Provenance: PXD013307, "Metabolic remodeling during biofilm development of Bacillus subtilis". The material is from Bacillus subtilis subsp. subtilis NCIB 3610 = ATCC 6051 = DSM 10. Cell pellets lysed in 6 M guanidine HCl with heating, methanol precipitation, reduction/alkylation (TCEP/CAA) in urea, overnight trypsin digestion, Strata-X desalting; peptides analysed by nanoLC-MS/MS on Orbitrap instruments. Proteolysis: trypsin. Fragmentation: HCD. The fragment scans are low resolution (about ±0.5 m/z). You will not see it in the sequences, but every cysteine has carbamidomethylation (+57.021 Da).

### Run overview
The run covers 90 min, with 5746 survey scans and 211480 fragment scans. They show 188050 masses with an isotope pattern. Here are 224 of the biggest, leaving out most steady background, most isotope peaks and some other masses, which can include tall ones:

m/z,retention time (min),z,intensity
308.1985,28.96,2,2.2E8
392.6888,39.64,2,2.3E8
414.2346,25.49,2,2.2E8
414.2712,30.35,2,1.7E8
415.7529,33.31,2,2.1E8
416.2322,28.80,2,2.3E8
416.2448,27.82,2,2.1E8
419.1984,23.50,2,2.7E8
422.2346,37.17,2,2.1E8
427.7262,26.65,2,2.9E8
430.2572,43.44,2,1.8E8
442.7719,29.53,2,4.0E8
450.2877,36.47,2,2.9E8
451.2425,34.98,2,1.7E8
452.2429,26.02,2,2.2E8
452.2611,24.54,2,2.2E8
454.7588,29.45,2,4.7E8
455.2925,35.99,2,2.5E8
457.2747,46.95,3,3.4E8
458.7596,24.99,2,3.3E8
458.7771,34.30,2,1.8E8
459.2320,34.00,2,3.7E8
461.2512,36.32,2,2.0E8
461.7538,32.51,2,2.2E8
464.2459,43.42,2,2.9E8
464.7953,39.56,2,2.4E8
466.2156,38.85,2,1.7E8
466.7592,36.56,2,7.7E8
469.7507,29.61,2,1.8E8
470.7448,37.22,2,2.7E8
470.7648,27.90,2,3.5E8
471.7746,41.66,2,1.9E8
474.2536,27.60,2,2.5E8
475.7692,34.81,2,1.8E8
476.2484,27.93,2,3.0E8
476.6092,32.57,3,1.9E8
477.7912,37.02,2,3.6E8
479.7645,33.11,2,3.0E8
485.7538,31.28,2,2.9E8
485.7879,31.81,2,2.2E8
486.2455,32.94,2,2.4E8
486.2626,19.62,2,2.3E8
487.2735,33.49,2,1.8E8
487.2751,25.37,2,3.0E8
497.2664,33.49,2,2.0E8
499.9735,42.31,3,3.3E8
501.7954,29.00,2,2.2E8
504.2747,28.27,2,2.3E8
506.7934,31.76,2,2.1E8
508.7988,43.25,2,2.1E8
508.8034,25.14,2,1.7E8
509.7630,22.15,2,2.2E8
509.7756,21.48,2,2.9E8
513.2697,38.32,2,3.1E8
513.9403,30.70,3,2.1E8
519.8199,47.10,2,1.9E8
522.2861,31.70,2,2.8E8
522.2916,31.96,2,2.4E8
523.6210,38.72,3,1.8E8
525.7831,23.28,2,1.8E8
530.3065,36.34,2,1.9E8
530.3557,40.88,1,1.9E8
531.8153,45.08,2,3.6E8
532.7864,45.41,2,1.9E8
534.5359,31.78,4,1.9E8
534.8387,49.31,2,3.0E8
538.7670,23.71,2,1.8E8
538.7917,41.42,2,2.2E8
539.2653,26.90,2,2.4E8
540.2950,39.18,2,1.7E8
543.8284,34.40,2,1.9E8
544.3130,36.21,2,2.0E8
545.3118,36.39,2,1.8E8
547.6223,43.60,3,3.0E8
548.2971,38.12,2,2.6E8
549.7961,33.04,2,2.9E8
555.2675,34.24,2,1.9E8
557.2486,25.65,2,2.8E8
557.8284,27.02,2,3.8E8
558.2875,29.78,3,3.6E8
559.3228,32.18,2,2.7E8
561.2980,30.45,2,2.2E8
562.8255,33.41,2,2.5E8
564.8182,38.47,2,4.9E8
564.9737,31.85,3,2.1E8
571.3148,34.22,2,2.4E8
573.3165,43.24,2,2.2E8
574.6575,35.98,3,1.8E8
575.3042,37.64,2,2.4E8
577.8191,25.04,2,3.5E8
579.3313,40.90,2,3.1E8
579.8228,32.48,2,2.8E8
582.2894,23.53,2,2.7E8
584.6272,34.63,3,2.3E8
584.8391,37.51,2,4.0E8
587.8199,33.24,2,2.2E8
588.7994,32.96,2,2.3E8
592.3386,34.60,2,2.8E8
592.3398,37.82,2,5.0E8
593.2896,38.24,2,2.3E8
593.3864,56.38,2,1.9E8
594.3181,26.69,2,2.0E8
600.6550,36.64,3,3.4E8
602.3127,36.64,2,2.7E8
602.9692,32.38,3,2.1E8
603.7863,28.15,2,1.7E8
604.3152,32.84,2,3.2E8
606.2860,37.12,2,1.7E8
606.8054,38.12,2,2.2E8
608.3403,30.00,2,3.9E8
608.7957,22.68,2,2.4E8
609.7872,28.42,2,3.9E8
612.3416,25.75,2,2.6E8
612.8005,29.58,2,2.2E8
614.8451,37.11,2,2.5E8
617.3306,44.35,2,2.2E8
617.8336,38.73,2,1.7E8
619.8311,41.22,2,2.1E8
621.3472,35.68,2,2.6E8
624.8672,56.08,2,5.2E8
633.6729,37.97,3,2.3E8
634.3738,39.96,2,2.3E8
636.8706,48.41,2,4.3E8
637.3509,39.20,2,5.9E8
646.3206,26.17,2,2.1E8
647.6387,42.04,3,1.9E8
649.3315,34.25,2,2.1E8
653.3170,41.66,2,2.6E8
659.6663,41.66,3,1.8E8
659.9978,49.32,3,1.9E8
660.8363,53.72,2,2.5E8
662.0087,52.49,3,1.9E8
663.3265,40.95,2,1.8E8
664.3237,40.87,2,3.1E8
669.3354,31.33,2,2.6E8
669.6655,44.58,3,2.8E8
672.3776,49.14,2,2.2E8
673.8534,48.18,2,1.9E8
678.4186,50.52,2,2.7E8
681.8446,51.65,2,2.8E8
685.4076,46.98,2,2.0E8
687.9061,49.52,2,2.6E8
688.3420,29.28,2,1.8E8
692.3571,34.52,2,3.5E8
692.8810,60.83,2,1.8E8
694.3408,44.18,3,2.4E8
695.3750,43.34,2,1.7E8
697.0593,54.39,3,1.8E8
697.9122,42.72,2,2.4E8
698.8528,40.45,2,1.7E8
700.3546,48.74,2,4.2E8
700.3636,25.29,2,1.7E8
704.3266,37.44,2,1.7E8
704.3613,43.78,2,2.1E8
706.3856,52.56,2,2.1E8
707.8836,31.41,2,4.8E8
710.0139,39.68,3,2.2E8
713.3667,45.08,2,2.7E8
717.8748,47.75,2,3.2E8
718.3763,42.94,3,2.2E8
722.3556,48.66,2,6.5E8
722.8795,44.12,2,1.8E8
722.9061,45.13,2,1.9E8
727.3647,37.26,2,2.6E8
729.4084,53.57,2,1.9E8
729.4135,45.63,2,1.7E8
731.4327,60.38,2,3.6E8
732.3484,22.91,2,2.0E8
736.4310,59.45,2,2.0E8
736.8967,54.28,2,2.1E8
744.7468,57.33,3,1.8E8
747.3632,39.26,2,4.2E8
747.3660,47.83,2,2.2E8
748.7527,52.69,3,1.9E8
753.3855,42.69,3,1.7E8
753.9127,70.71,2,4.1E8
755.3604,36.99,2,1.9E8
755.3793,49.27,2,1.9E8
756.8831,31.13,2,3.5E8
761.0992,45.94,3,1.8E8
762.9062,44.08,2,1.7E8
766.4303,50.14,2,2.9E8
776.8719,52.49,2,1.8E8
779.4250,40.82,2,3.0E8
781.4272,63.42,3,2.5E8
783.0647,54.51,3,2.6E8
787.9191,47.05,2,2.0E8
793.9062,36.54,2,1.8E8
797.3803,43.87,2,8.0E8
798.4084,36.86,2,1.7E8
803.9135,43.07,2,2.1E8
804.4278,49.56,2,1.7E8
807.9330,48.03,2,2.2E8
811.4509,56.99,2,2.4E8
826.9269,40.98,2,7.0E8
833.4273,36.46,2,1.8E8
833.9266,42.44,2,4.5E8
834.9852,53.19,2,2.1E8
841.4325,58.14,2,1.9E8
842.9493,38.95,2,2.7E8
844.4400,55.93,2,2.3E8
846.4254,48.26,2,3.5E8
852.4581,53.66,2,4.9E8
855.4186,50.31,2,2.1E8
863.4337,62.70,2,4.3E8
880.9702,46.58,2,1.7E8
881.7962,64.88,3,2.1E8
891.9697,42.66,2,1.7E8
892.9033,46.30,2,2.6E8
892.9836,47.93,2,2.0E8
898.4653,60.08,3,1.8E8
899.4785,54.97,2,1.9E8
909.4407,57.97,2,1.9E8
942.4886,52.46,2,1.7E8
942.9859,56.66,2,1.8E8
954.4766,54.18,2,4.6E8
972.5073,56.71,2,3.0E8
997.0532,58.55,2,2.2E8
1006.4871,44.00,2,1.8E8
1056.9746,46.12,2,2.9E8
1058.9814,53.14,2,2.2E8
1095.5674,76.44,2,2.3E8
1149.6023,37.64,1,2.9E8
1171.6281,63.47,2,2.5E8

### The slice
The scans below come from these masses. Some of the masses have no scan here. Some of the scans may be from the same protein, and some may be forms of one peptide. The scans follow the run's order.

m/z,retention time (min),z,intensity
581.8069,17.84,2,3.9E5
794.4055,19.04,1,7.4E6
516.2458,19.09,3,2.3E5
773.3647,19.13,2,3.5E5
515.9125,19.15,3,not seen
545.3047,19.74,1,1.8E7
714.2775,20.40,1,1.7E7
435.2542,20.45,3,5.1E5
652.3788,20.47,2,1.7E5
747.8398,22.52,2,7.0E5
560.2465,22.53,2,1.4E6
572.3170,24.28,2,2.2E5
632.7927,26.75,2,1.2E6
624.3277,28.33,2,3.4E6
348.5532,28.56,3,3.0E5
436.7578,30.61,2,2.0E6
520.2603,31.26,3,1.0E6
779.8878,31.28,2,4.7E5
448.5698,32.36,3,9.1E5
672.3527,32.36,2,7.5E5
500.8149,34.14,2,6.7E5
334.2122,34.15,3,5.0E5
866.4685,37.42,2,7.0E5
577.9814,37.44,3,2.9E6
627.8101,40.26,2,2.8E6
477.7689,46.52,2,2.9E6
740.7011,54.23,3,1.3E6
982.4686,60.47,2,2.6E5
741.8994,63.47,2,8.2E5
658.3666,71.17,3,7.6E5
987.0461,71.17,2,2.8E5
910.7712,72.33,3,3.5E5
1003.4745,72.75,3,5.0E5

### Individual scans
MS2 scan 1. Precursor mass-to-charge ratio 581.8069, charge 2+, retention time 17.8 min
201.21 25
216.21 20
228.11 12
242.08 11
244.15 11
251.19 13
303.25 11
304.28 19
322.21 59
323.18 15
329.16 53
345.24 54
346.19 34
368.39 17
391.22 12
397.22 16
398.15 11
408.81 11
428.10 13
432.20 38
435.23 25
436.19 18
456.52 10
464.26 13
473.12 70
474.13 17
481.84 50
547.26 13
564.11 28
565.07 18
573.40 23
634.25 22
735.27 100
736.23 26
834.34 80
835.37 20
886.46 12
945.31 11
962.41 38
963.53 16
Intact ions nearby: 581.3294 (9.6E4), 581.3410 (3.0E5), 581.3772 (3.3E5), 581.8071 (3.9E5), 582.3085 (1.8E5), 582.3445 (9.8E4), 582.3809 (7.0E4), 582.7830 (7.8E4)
Ions assigned:
735.27: y6
834.34: y7
329.16: b3
481.84: y8(2+)
432.20: y3
962.41: y8
736.23: y6 isotope
201.21: b2
634.25: y5
835.37: y7 isotope
368.39: y6(2+)
963.53: y8 isotope
428.10: b4
547.26: y4
408.81: y7-H2O(2+)
303.25: y2
Possible identities:
1) SLQVTSDERK (near certain)
Source protein: Nuclease SbcCD subunit C (sbcC, O06714)

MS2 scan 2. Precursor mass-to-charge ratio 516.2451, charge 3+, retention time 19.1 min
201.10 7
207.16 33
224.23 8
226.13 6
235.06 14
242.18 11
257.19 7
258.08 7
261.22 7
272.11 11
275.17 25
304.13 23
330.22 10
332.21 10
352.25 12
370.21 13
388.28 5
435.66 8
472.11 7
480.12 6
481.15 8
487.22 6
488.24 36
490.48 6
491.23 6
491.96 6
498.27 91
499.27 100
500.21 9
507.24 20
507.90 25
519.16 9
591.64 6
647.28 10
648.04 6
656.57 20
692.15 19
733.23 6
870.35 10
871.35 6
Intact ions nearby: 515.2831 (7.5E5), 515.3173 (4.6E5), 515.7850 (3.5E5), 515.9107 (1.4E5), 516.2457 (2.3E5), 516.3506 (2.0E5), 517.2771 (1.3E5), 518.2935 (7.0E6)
Ions assigned:
499.27: y8(2+)
207.16: a2
656.57: y11(2+)
235.06: b2
647.28: y11-H2O(2+)
870.35: y7
435.66: y7(2+)
733.23: y6
871.35: y7 isotope
Possible identities:
1) YAEAIQHEEQAEK as its M+1 isotope (near certain)
Source protein: Nuclease SbcCD subunit C (sbcC, O06714)

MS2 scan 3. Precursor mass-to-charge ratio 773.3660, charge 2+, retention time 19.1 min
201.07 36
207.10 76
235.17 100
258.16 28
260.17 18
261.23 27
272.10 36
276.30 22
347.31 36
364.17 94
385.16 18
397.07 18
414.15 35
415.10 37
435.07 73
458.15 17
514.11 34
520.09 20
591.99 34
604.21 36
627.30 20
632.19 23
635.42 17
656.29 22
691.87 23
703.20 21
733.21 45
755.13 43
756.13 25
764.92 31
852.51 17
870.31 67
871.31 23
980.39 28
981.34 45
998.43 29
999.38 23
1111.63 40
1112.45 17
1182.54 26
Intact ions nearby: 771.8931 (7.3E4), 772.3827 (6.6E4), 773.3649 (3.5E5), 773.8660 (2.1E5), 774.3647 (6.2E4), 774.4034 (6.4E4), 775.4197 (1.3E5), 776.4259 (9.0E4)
Ions assigned:
235.17: b2
364.17: b3
207.10: a2
435.07: b4
870.31: y7
733.21: y6
1111.63: y9
604.21: y5
347.31: y3
591.99: y10(2+)
998.43: y8
980.39: y8-H2O
258.16: y2-H2O
1182.54: y10
871.31: y7 isotope
999.38: y8 isotope
691.87: y12(2+)
656.29: y11(2+)
276.30: y2
520.09: a5
1112.45: y9 isotope
458.15: y4-NH3
Possible identities:
1) YAEAIQHEEQAEK (near certain)
Source protein: Nuclease SbcCD subunit C (sbcC, O06714)

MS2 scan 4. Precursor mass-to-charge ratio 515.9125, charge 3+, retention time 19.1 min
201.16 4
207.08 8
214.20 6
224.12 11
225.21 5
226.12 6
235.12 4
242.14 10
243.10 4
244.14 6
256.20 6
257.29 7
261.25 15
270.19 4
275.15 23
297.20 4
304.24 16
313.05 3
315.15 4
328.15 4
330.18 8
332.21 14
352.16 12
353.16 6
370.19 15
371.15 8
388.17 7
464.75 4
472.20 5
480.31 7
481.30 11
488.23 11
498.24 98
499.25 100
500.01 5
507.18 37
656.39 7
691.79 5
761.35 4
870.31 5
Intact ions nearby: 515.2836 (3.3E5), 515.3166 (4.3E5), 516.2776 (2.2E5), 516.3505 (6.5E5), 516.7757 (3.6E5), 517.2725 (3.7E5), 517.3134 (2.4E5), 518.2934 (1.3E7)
Same neutral mass as scan 3, in a different charge state and at about the same time. Recurring here: that scan's b2, y7 and y11(2+).
Ions assigned:
499.25: y8(2+)
207.08: a2
656.39: y11(2+)
870.31: y7
235.12: b2
Possible identities:
1) YAEAIQHEEQAEK (very likely)
Source protein: Nuclease SbcCD subunit C (sbcC, O06714)

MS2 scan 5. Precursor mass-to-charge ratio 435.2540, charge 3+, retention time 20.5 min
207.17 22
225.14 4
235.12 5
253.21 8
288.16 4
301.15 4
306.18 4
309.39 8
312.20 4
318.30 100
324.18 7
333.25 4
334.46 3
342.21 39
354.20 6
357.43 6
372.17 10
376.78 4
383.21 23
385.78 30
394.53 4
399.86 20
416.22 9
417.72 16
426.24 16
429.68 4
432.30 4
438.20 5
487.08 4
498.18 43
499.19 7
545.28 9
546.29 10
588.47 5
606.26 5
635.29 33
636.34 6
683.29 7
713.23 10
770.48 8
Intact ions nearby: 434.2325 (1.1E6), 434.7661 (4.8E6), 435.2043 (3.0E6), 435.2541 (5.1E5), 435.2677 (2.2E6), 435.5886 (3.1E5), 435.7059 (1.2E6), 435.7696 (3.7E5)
Ions assigned:
713.23: y7
416.22: y4
545.28: y5
357.43: y7(2+)
588.47: y11(2+)
301.15: y3-H2O
225.14: b2-NH3
Possible identities:
1) KLIVHPAEPSGR (very likely)
Source protein: Nuclease SbcCD subunit C (sbcC, O06714)

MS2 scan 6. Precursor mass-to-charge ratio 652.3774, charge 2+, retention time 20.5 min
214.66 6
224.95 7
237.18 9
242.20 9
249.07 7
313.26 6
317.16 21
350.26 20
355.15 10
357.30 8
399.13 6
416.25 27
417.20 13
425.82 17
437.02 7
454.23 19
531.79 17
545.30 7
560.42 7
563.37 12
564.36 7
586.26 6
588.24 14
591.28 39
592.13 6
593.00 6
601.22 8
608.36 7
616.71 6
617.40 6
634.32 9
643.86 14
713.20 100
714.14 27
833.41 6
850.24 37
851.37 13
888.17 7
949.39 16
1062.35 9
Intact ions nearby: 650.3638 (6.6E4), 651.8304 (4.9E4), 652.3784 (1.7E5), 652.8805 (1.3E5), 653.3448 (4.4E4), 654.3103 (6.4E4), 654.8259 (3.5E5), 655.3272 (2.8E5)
The same neutral mass as scan 5, at another charge and at about the same time. Shared peaks include that scan's y4, y5, y7, y7(2+) and y11(2+).
Ions assigned:
713.20: y7
591.28: b5
850.24: y8
714.14: y7 isotope
416.25: y4
454.23: b4
425.82: y8(2+)
531.79: y10(2+)
949.39: y9
588.24: y11(2+)
851.37: y8 isotope
563.37: a5
355.15: b3
242.20: b2
1062.35: y10
357.30: y7(2+)
224.95: b2-NH3
888.17: b8
437.02: b4-NH3
545.30: y5
833.41: y8-NH3
399.13: y4-NH3
592.13: b5 isotope
Possible identities:
1) KLIVHPAEPSGR (near certain)
Source protein: Nuclease SbcCD subunit C (sbcC, O06714)

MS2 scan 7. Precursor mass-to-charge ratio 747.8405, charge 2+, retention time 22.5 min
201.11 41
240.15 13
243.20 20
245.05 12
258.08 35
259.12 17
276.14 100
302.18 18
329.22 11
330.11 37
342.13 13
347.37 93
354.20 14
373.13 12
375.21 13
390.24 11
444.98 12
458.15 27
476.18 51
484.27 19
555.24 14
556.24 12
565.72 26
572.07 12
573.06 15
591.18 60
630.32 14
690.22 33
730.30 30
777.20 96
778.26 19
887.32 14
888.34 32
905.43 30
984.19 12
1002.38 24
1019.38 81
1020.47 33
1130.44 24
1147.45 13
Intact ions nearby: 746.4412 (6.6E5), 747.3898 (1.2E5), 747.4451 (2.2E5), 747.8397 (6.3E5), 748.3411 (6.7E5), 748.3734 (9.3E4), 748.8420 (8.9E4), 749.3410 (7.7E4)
Ions assigned:
276.14: y2
777.20: y7
1019.38: y9
591.18: y5
476.18: y4 or b4
201.11: b2
330.11: b3-H2O
258.08: y2-H2O
690.22: y6
1020.47: y9 isotope
888.34: y8-NH3
905.43: y8
458.15: b4-H2O or y4-H2O
1002.38: b9-NH3 or y9-NH3
1130.44: b10-H2O or y10-NH3
778.26: y7 isotope
573.06: b5-NH3 or y5-H2O
887.32: b8-NH3 or y8-H2O
1147.45: y10
572.07: b5-H2O
329.22: y3-H2O
Possible identities:
1) EAFQNQSVDEAEK (near certain)
Source protein: Nuclease SbcCD subunit C (sbcC, O06714)

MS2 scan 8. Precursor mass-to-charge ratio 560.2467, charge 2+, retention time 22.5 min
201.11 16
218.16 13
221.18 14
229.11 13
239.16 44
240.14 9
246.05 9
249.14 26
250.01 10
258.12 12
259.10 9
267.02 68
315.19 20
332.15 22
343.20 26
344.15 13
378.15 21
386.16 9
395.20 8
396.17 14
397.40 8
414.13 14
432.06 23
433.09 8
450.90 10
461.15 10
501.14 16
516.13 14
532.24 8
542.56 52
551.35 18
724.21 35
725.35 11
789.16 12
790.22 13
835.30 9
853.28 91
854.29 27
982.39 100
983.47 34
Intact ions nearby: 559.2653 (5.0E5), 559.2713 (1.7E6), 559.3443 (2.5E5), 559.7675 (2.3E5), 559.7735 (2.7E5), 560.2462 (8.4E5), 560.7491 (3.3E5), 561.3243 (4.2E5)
Ions assigned:
982.39: y7
853.28: y6
267.02: b2
239.16: a2
724.21: y5
983.47: y7 isotope
854.29: y6 isotope
343.20: y2-H2O
432.06: y3
378.15: b3-H2O
551.35: p-H2O(2+)
414.13: y3-H2O
396.17: b3
725.35: y5 isotope
835.30: y6-H2O
433.09: y3 isotope
Possible identities:
1) HEEYEAWR (near certain)
Source protein: Nuclease SbcCD subunit C (sbcC, O06714)

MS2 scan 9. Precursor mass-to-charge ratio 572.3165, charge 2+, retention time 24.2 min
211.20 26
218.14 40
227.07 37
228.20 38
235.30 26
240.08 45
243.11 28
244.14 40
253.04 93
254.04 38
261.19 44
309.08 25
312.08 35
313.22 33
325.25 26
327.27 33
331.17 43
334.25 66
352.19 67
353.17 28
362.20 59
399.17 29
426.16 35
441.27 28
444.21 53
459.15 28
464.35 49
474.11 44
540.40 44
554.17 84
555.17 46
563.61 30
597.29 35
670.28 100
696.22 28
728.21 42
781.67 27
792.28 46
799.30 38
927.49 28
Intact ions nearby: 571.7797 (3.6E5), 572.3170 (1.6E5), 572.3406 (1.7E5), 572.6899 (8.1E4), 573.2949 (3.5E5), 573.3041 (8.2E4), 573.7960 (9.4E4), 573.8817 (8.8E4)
Ions assigned:
670.28: y6
444.21: y4
464.35: y8(2+)
474.11: b4
331.17: y3
218.14: y2
799.30: y7
927.49: y8
Possible identities:
1) SEKEPELLAK (near certain)
Source protein: Nuclease SbcCD subunit C (sbcC, O06714)

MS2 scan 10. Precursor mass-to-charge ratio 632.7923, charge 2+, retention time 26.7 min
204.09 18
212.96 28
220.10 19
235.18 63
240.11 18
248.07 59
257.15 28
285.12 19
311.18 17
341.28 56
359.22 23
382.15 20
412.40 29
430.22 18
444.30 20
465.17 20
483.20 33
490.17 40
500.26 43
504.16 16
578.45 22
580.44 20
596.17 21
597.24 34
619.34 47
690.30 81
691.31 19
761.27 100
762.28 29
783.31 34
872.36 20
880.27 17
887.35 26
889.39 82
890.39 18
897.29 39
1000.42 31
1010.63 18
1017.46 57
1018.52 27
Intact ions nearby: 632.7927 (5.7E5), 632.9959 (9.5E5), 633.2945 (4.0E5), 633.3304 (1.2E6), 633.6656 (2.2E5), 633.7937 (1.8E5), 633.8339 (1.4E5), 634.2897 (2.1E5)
Ions assigned:
761.27: y7
889.39: y8
690.30: y6
248.07: b2
1017.46: y9
341.28: y3-H2O
619.34: y5
490.17: y4
762.28: y7 isotope
1018.52: y9 isotope
359.22: y3
872.36: y8-NH3
220.10: a2
691.31: y6 isotope
890.39: y8 isotope
504.16: b4
Possible identities:
1) SCQQAAEMALR (near certain)
Source protein: Nuclease SbcCD subunit C (sbcC, O06714)

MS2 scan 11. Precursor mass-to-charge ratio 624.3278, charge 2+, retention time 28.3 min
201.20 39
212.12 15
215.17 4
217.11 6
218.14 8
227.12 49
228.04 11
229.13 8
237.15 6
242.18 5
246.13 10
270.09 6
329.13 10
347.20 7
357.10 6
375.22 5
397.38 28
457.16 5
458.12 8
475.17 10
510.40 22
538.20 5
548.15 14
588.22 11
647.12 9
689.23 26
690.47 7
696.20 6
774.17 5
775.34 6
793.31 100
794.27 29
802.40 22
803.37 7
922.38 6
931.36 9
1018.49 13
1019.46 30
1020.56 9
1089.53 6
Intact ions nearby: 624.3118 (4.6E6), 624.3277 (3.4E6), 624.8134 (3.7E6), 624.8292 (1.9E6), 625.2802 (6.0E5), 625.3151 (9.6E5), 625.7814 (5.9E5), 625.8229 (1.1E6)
Ions assigned:
201.20: y2-NH3
689.23: y6
802.40: y7
212.12: b3-H2O
1018.49: y9
588.22: y5
475.17: y4
329.13: y3-H2O
931.36: y8
458.12: y4-NH3
218.14: y2
347.20: y3
803.37: y7 isotope
1089.53: y10
Possible identities:
1) ASASELTLQEAK (near certain)
Source protein: Nuclease SbcCD subunit C (sbcC, O06714)

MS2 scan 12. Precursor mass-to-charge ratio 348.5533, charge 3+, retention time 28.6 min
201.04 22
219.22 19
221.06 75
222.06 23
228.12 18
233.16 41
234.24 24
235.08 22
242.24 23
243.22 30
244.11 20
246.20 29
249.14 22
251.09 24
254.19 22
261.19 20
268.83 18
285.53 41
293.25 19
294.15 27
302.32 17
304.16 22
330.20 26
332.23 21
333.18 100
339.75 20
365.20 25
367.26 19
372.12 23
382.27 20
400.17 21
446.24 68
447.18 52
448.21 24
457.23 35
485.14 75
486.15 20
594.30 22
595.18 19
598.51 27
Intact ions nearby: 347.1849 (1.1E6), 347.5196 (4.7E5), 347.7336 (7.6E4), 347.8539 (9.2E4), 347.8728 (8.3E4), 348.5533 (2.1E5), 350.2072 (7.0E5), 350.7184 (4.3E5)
Ions assigned:
333.18: y3
485.14: b4
446.24: y4
243.22: b4(2+)
246.20: y2
242.24: b2
486.15: b4 isotope
228.12: y2-H2O
Possible identities:
1) IKQDILSVK (near certain)
Source protein: Nuclease SbcCD subunit C (sbcC, O06714)

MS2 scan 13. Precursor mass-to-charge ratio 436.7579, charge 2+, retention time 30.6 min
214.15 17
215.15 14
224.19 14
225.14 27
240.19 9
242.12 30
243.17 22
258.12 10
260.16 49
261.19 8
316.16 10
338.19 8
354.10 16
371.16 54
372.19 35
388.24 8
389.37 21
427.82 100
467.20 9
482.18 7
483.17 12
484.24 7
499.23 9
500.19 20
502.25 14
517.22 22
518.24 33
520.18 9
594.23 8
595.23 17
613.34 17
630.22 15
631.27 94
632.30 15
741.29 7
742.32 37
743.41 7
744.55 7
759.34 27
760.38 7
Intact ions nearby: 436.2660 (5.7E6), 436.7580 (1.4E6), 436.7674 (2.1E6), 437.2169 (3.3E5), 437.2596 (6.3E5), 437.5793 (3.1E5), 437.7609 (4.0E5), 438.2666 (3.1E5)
Ions assigned:
427.82: p-H2O(2+)
631.27: y5
371.16: b3
260.16: y2
742.32: y6-NH3
242.12: b2
759.34: y6
225.14: b2-NH3
613.34: b5
214.15: a2
595.23: b5-H2O
354.10: b3-NH3
632.30: y5 isotope
502.25: y4
224.19: b2-H2O
316.16: y5(2+)
467.20: b4-NH3
743.41: y6-NH3 isotope
760.38: y6 isotope
741.29: y6-H2O
Possible identities:
1) LQEIEIK (very likely)
Source protein: Nuclease SbcCD subunit C (sbcC, O06714)

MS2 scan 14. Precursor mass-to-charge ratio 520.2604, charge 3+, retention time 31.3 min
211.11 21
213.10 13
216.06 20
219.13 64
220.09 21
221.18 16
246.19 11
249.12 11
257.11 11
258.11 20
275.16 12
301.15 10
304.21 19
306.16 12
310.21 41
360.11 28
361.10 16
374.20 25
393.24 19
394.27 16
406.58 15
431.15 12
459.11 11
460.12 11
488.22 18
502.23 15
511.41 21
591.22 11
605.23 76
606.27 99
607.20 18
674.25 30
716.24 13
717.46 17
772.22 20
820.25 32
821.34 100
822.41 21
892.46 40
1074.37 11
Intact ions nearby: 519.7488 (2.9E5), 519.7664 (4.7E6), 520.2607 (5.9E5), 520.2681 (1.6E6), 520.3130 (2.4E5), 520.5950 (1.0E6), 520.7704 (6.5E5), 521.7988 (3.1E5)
Ions assigned:
674.25: y5
360.11: b3-H2O
374.20: y3
258.11: b4(2+) or y2-NH3
772.22: b6
488.22: y4
275.16: y2
591.22: y9(2+)
459.11: y7(2+)
249.12: b2
257.11: y2-H2O
Possible identities:
1) FTEHQEIWNVQK (toss-up)
2) FTEHQELWNVQK (toss-up)
I/L variants: identical fragment masses.
Source protein: Nuclease SbcCD subunit C (sbcC, O06714)

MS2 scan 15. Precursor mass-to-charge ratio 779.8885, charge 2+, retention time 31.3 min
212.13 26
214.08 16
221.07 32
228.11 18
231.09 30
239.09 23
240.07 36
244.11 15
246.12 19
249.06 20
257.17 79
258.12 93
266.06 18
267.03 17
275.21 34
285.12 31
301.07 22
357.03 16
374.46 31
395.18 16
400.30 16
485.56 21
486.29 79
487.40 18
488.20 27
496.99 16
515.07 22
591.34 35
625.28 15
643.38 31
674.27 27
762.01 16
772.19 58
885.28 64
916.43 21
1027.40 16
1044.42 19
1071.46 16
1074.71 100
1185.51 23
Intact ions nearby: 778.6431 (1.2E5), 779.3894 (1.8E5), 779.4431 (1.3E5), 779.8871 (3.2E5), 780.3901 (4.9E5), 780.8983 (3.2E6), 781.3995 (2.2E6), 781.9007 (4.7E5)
Ions assigned:
257.17: y2-H2O
885.28: b7
772.19: b6
591.34: y9(2+)
275.21: y2
221.07: a2
643.38: b5
374.46: y3
231.09: b2-H2O
488.20: y4
674.27: y5
1185.51: b9
515.07: b4
916.43: y7
249.06: b2
1044.42: y8
1071.46: b8
496.99: b4-H2O
357.03: y3-NH3
1027.40: y8-NH3
625.28: b5-H2O
Possible identities:
1) FTEHQEIWNVQK (toss-up)
2) FTEHQELWNVQK (toss-up)
I/L variants: identical fragment masses.
Source protein: Nuclease SbcCD subunit C (sbcC, O06714)

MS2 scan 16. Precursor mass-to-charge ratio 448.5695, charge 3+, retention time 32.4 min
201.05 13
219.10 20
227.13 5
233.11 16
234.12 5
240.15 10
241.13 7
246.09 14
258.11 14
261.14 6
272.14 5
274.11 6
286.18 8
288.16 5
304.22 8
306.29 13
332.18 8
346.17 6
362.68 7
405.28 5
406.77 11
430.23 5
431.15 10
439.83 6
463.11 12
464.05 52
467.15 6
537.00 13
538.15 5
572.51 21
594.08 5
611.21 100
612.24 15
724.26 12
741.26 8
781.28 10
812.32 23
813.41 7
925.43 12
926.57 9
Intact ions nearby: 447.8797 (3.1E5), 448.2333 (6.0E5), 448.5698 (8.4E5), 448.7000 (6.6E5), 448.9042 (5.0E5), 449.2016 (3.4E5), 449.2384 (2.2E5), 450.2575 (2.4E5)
Ions assigned:
812.32: y7
572.51: y10(2+)
612.24: y5
258.11: y2-NH3
537.00: y9(2+)
201.05: b2
463.11: y8(2+)
724.26: y6-NH3
925.43: y8
406.77: y7(2+)
926.57: y8 isotope
741.26: y6
813.41: y7 isotope
346.17: y3
272.14: b3
Possible identities:
1) SIAFLAEHEAQK (near certain)
Source protein: Nuclease SbcCD subunit C (sbcC, O06714)

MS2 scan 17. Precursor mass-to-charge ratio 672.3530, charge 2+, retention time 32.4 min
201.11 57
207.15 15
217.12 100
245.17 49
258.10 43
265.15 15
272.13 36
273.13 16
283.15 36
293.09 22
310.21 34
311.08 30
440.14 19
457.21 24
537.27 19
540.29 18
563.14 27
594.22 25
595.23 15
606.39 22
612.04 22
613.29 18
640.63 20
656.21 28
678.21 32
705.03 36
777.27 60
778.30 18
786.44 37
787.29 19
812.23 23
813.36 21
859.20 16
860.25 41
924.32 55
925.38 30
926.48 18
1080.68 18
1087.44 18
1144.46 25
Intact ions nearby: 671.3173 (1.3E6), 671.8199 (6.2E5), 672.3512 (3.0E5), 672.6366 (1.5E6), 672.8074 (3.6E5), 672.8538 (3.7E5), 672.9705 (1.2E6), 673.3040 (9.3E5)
The same neutral mass as scan 16, at another charge and at about the same time. Shared peaks include that scan's b2, b3, y5, y7 and y8.
Ions assigned:
201.11: b2
272.13: b3
925.38: y8
594.22: y5-H2O
457.21: y4-H2O
812.23: y7
612.04: y5
926.48: y8 isotope
Possible identities:
1) SIAFLAEHEAQK (very likely)
Source protein: Nuclease SbcCD subunit C (sbcC, O06714)

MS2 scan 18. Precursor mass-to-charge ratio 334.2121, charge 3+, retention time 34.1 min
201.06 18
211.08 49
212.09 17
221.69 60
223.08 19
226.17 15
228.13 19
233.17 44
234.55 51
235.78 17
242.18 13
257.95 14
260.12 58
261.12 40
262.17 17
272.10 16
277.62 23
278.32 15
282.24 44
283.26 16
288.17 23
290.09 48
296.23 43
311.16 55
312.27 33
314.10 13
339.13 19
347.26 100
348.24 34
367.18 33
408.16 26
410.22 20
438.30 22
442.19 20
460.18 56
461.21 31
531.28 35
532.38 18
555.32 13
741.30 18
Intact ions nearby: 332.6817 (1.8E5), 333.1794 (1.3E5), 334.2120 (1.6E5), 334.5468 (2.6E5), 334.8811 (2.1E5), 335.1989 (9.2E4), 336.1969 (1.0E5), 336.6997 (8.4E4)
Ions assigned:
347.26: y3
260.12: y2 or b2
460.18: y4
531.28: y5
339.13: b3-H2O
741.30: b7 or y7
Possible identities:
1) MKPIALSIK (near certain)
Source protein: Nuclease SbcCD subunit C (sbcC, O06714)

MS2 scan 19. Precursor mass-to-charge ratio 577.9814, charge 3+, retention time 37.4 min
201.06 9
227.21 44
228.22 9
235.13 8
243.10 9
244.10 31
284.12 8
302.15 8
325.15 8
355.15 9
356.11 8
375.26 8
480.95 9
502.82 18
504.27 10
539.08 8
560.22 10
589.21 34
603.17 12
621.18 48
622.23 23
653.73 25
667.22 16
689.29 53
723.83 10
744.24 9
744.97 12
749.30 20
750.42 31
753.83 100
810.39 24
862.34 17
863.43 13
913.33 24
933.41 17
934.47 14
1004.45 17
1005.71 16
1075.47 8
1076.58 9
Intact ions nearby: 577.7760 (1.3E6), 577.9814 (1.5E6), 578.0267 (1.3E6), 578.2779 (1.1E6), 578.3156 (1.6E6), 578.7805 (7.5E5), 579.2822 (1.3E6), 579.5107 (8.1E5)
Ions assigned:
753.83: y14(2+)
689.29: y13(2+)
621.18: y5
227.21: b2
589.21: y11(2+)
653.73: y12(2+)
810.39: y15(2+)
622.23: y5 isotope
749.30: y6
502.82: y9(2+) or y14(3+)
933.41: y8
1004.45: y9
862.34: y7
603.17: y5-H2O
1075.47: y10
375.26: y6(2+)
Possible identities:
1) LLEAETAAALKPYADR (near certain)
Source protein: Nuclease SbcCD subunit C (sbcC, O06714)

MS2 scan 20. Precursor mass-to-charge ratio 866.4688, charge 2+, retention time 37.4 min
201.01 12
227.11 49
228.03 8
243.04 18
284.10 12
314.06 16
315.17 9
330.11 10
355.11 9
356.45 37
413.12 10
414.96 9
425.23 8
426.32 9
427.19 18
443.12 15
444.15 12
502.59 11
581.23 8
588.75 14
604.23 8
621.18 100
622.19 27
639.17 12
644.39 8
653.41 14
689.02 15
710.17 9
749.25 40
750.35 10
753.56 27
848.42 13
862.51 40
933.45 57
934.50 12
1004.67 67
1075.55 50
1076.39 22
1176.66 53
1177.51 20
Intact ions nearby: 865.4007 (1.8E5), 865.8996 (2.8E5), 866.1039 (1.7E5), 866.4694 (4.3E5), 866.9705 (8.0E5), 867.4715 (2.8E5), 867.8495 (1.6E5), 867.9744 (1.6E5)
Same neutral mass as scan 19, at another charge and at about the same time. Recurring here: that scan's y7, y8, y9, y10, y11(2+), y12(2+), y13(2+) and y14(2+).
Ions assigned:
621.18: y5
1004.67: y9
933.45: y8
1176.66: y11
1075.55: y10
227.11: b2
862.51: y7
749.25: y6
356.45: b3
622.19: y5 isotope
753.56: y14(2+)
1076.39: y10 isotope
1177.51: y11 isotope
427.19: b4
689.02: y13(2+)
588.75: y11(2+)
653.41: y12(2+)
639.17: b6-H2O
934.50: y8 isotope
750.35: y6 isotope
710.17: b7-H2O
644.39: y12-H2O(2+)
604.23: y5-NH3
Possible identities:
1) LLEAETAAALKPYADR (near certain)
Source protein: Nuclease SbcCD subunit C (sbcC, O06714)

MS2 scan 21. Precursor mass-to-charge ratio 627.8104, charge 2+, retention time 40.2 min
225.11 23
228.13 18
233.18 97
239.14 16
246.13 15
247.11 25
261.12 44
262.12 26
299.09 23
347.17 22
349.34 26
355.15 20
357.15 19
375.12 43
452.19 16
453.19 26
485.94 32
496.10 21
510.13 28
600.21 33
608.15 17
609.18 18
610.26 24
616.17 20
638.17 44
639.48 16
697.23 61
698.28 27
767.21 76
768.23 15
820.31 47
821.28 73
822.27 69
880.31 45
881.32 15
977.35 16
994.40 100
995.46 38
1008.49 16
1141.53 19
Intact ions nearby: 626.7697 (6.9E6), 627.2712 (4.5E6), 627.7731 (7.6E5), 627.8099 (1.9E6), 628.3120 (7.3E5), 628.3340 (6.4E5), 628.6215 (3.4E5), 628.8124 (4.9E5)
Ions assigned:
994.40: y8
233.18: a2
767.21: y6
880.31: y7
261.12: b2
638.17: y5
375.12: b3
995.46: y8 isotope
600.21: b5-NH3
510.13: y4
347.17: a3 or y3
357.15: b3-H2O
1141.53: y9
977.35: y8-NH3
768.23: y6 isotope
881.32: y7 isotope
Possible identities:
1) LFNLEQYGDR (near certain)
Source protein: Nuclease SbcCD subunit C (sbcC, O06714)

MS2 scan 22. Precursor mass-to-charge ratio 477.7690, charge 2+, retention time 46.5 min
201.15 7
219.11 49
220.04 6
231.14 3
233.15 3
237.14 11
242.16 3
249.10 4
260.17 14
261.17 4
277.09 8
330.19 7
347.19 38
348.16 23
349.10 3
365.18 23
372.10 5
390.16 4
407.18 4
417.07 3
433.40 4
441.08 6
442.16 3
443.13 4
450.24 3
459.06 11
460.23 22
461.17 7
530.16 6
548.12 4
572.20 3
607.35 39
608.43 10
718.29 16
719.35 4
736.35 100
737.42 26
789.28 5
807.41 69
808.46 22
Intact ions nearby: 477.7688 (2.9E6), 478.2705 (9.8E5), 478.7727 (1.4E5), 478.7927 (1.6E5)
Ions assigned:
736.35: y6
807.41: y7
219.11: b2
607.35: y5
347.19: y3
737.42: y6 isotope
348.16: b3
460.23: y4
260.17: y2
608.43: y5 isotope
201.15: b2-H2O
461.17: y4 isotope
242.16: y2-H2O
Possible identities:
1) FAEFLSLK (near certain)
Source protein: Nuclease SbcCD subunit C (sbcC, O06714)

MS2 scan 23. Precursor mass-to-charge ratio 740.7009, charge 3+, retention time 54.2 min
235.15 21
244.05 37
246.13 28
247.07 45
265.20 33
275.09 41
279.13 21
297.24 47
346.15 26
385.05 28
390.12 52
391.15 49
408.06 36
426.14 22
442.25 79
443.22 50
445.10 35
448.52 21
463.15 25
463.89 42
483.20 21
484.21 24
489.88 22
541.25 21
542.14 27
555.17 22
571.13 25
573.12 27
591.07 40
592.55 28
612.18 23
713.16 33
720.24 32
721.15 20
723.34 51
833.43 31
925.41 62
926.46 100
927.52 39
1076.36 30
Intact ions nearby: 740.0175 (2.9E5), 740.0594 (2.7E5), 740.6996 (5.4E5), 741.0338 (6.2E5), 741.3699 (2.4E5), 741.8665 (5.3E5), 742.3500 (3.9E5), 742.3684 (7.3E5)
Ions assigned:
591.07: y5
720.24: y6
833.43: y7
1076.36: y9
573.12: y5-H2O or b10(2+)
Possible identities:
1) QKEEALQSVMNELETVTDR (likely)
Source protein: Nuclease SbcCD subunit C (sbcC, O06714), if the peptide is right

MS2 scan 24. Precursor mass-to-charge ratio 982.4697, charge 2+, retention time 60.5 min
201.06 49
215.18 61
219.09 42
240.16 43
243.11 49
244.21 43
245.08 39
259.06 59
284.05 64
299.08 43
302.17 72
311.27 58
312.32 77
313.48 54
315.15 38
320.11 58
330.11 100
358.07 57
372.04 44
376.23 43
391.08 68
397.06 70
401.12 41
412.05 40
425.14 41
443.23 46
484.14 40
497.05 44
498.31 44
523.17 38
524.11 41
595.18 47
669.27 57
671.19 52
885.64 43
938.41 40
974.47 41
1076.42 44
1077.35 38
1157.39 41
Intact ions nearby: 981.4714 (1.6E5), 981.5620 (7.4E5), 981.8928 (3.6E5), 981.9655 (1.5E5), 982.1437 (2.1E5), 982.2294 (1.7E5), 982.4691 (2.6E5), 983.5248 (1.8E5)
Ions assigned:
330.11: b3
302.17: a3
391.08: y3
259.06: b2
443.23: b4
1076.42: y9
425.14: b4-H2O
Possible identities:
1) EEALQSVMNELETVTDR (very likely)
Source protein: Nuclease SbcCD subunit C (sbcC, O06714)

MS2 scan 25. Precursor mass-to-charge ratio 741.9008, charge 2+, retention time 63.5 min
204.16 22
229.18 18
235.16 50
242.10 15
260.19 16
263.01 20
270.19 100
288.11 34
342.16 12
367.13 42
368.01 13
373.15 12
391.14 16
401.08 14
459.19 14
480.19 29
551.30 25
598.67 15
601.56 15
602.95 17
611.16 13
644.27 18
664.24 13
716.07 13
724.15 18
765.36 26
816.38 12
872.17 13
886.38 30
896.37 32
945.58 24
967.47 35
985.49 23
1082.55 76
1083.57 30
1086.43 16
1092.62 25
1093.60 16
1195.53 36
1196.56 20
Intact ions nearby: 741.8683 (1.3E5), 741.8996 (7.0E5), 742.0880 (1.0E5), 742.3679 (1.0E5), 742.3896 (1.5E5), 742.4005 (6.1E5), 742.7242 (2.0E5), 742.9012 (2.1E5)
Ions assigned:
270.19: b3-H2O
1082.55: y10
367.13: y3
1195.53: y11
967.47: y9
288.11: b3
896.37: y8
1083.57: y10 isotope
480.19: y4
765.36: y7
551.30: y5
985.49: b10-H2O
204.16: y2
1196.56: y11 isotope
260.19: a3
401.08: b4
664.24: y6
368.01: y3 isotope
373.15: a4
Possible identities:
1) SSILDAMTLALYGK (near certain)
Source protein: Nuclease SbcCD subunit C (sbcC, O06714)

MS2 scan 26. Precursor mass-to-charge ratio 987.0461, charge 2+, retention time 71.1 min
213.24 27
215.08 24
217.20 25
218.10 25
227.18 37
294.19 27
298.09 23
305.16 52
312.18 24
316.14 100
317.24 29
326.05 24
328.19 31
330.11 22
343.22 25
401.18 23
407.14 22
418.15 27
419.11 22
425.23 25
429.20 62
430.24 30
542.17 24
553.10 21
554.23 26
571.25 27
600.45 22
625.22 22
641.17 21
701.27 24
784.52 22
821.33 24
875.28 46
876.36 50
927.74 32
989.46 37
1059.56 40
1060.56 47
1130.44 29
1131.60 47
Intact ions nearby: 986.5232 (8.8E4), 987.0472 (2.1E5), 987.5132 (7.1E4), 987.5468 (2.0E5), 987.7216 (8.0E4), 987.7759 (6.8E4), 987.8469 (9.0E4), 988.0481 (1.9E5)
Ions assigned:
316.14: b3
429.20: b4
305.16: y3
875.28: y8
1059.56: y10
1130.44: y11
418.15: y4
217.20: b2
542.17: b5
401.18: a4 or y4-NH3
298.09: b3-H2O
625.22: b6-H2O
Possible identities:
1) TDVLLTEAAALSQEILSAK (near certain)
Source protein: Nuclease SbcCD subunit C (sbcC, O06714)

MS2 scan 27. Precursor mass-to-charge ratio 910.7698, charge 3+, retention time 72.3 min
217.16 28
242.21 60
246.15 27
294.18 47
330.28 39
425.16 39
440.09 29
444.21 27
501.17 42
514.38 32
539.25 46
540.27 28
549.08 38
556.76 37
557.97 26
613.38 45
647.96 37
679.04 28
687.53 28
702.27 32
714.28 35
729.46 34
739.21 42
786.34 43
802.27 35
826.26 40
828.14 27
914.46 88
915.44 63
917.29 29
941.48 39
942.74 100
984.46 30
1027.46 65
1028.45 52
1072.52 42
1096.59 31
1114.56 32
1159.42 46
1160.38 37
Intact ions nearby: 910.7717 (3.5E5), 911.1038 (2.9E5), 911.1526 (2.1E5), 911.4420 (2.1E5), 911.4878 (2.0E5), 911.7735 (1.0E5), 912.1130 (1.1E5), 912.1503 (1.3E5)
Ions assigned:
914.46: b8
1027.46: b9
915.44: b8 isotope
1028.45: b9 isotope
294.18: y2
1159.42: y10
539.25: y4
786.34: b14(2+)
739.21: y6
1072.52: y9
826.26: y7
941.48: y8
425.16: y3
1160.38: y10 isotope
714.28: b6
1114.56: b10
514.38: b9(2+)
1096.59: b20(2+)
687.53: y12(2+)
679.04: b12(2+)
444.21: a4
Possible identities:
1) EADRIESIISELQSSMDSSLNMFK (near certain)
Source protein: Nuclease SbcCD subunit C (sbcC, O06714)

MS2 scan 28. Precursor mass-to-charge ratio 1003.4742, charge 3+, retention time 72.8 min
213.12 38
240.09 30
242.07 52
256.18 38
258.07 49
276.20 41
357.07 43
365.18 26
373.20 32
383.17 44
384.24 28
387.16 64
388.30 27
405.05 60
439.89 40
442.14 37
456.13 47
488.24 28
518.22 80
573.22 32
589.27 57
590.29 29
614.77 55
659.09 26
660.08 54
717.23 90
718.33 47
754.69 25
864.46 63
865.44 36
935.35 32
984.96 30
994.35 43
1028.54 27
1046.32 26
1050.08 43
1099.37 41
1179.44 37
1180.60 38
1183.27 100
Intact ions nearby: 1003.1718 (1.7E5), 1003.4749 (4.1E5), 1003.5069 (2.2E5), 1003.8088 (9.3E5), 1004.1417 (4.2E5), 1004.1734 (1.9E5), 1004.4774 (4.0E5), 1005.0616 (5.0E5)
Ions assigned:
717.23: y7
518.22: y4
864.46: y8
405.05: y3
589.27: y5
718.33: y7 isotope
276.20: y2
1179.44: y11
865.44: y8 isotope
935.35: y9
590.29: y5 isotope
488.24: b5
1028.54: b19-H2O(2+)
1046.32: b9
754.69: y14(2+)
Possible identities:
1) ALSESEWNETVAALQEAEDAFGAAIEEK (very likely)
Source protein: Nuclease SbcCD subunit C (sbcC, O06714)

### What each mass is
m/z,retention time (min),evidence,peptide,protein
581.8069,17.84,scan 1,SLQVTSDERK,sbcC
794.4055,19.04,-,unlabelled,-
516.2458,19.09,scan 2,YAEAIQHEEQAEK as its M+1 isotope,sbcC
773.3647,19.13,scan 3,YAEAIQHEEQAEK,sbcC
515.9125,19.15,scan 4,YAEAIQHEEQAEK,sbcC
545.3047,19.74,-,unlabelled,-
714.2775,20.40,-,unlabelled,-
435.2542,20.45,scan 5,KLIVHPAEPSGR,sbcC
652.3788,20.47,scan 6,KLIVHPAEPSGR,sbcC
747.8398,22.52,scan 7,EAFQNQSVDEAEK,sbcC
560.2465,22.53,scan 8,HEEYEAWR,sbcC
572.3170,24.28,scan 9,SEKEPELLAK,sbcC
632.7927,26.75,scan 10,SCQQAAEMALR,sbcC
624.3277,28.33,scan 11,ASASELTLQEAK,sbcC
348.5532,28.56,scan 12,IKQDILSVK,sbcC
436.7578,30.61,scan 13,LQEIEIK,sbcC
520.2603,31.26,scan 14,FTEHQEIWNVQK (I or L uncertain),sbcC
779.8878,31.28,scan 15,FTEHQEIWNVQK (I or L uncertain),sbcC
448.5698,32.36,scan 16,SIAFLAEHEAQK,sbcC
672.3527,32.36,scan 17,SIAFLAEHEAQK,sbcC
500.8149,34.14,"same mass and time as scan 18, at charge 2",MKPIALSIK,sbcC
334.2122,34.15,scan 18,MKPIALSIK,sbcC
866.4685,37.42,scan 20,LLEAETAAALKPYADR,sbcC
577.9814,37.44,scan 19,LLEAETAAALKPYADR,sbcC
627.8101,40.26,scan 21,LFNLEQYGDR,sbcC
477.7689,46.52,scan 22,FAEFLSLK,sbcC
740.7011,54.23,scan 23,QKEEALQSVMNELETVTDR (uncertain),"sbcC, if the peptide is right"
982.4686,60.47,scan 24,EEALQSVMNELETVTDR,sbcC
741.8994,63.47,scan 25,SSILDAMTLALYGK,sbcC
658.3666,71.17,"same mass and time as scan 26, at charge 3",TDVLLTEAAALSQEILSAK,sbcC
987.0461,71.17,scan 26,TDVLLTEAAALSQEILSAK,sbcC
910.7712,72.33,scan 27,EADRIESIISELQSSMDSSLNMFK,sbcC
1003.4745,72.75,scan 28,ALSESEWNETVAALQEAEDAFGAAIEEK,sbcC

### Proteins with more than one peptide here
- Scans 1, 2, 3, 4, 5, 6, 7, 8, 9, 10, 11, 12, 13, 14, 15, 16, 17, 18, 19, 20, 21, 22, 24, 25, 26, 27 and 28: 21 peptides of Nuclease SbcCD subunit C (sbcC, O06714). These scans cover residues 1-9, 42-55, 154-161, 172-181, 243-254, 280-308, 328-335, 339-348, 355-361, 380-396, 413-433, 568-586, 636-644, 674-710, 732-743, 826-837, 904-931 and 1110-1121 of its 1130 residues. Scan 23 may belong here too.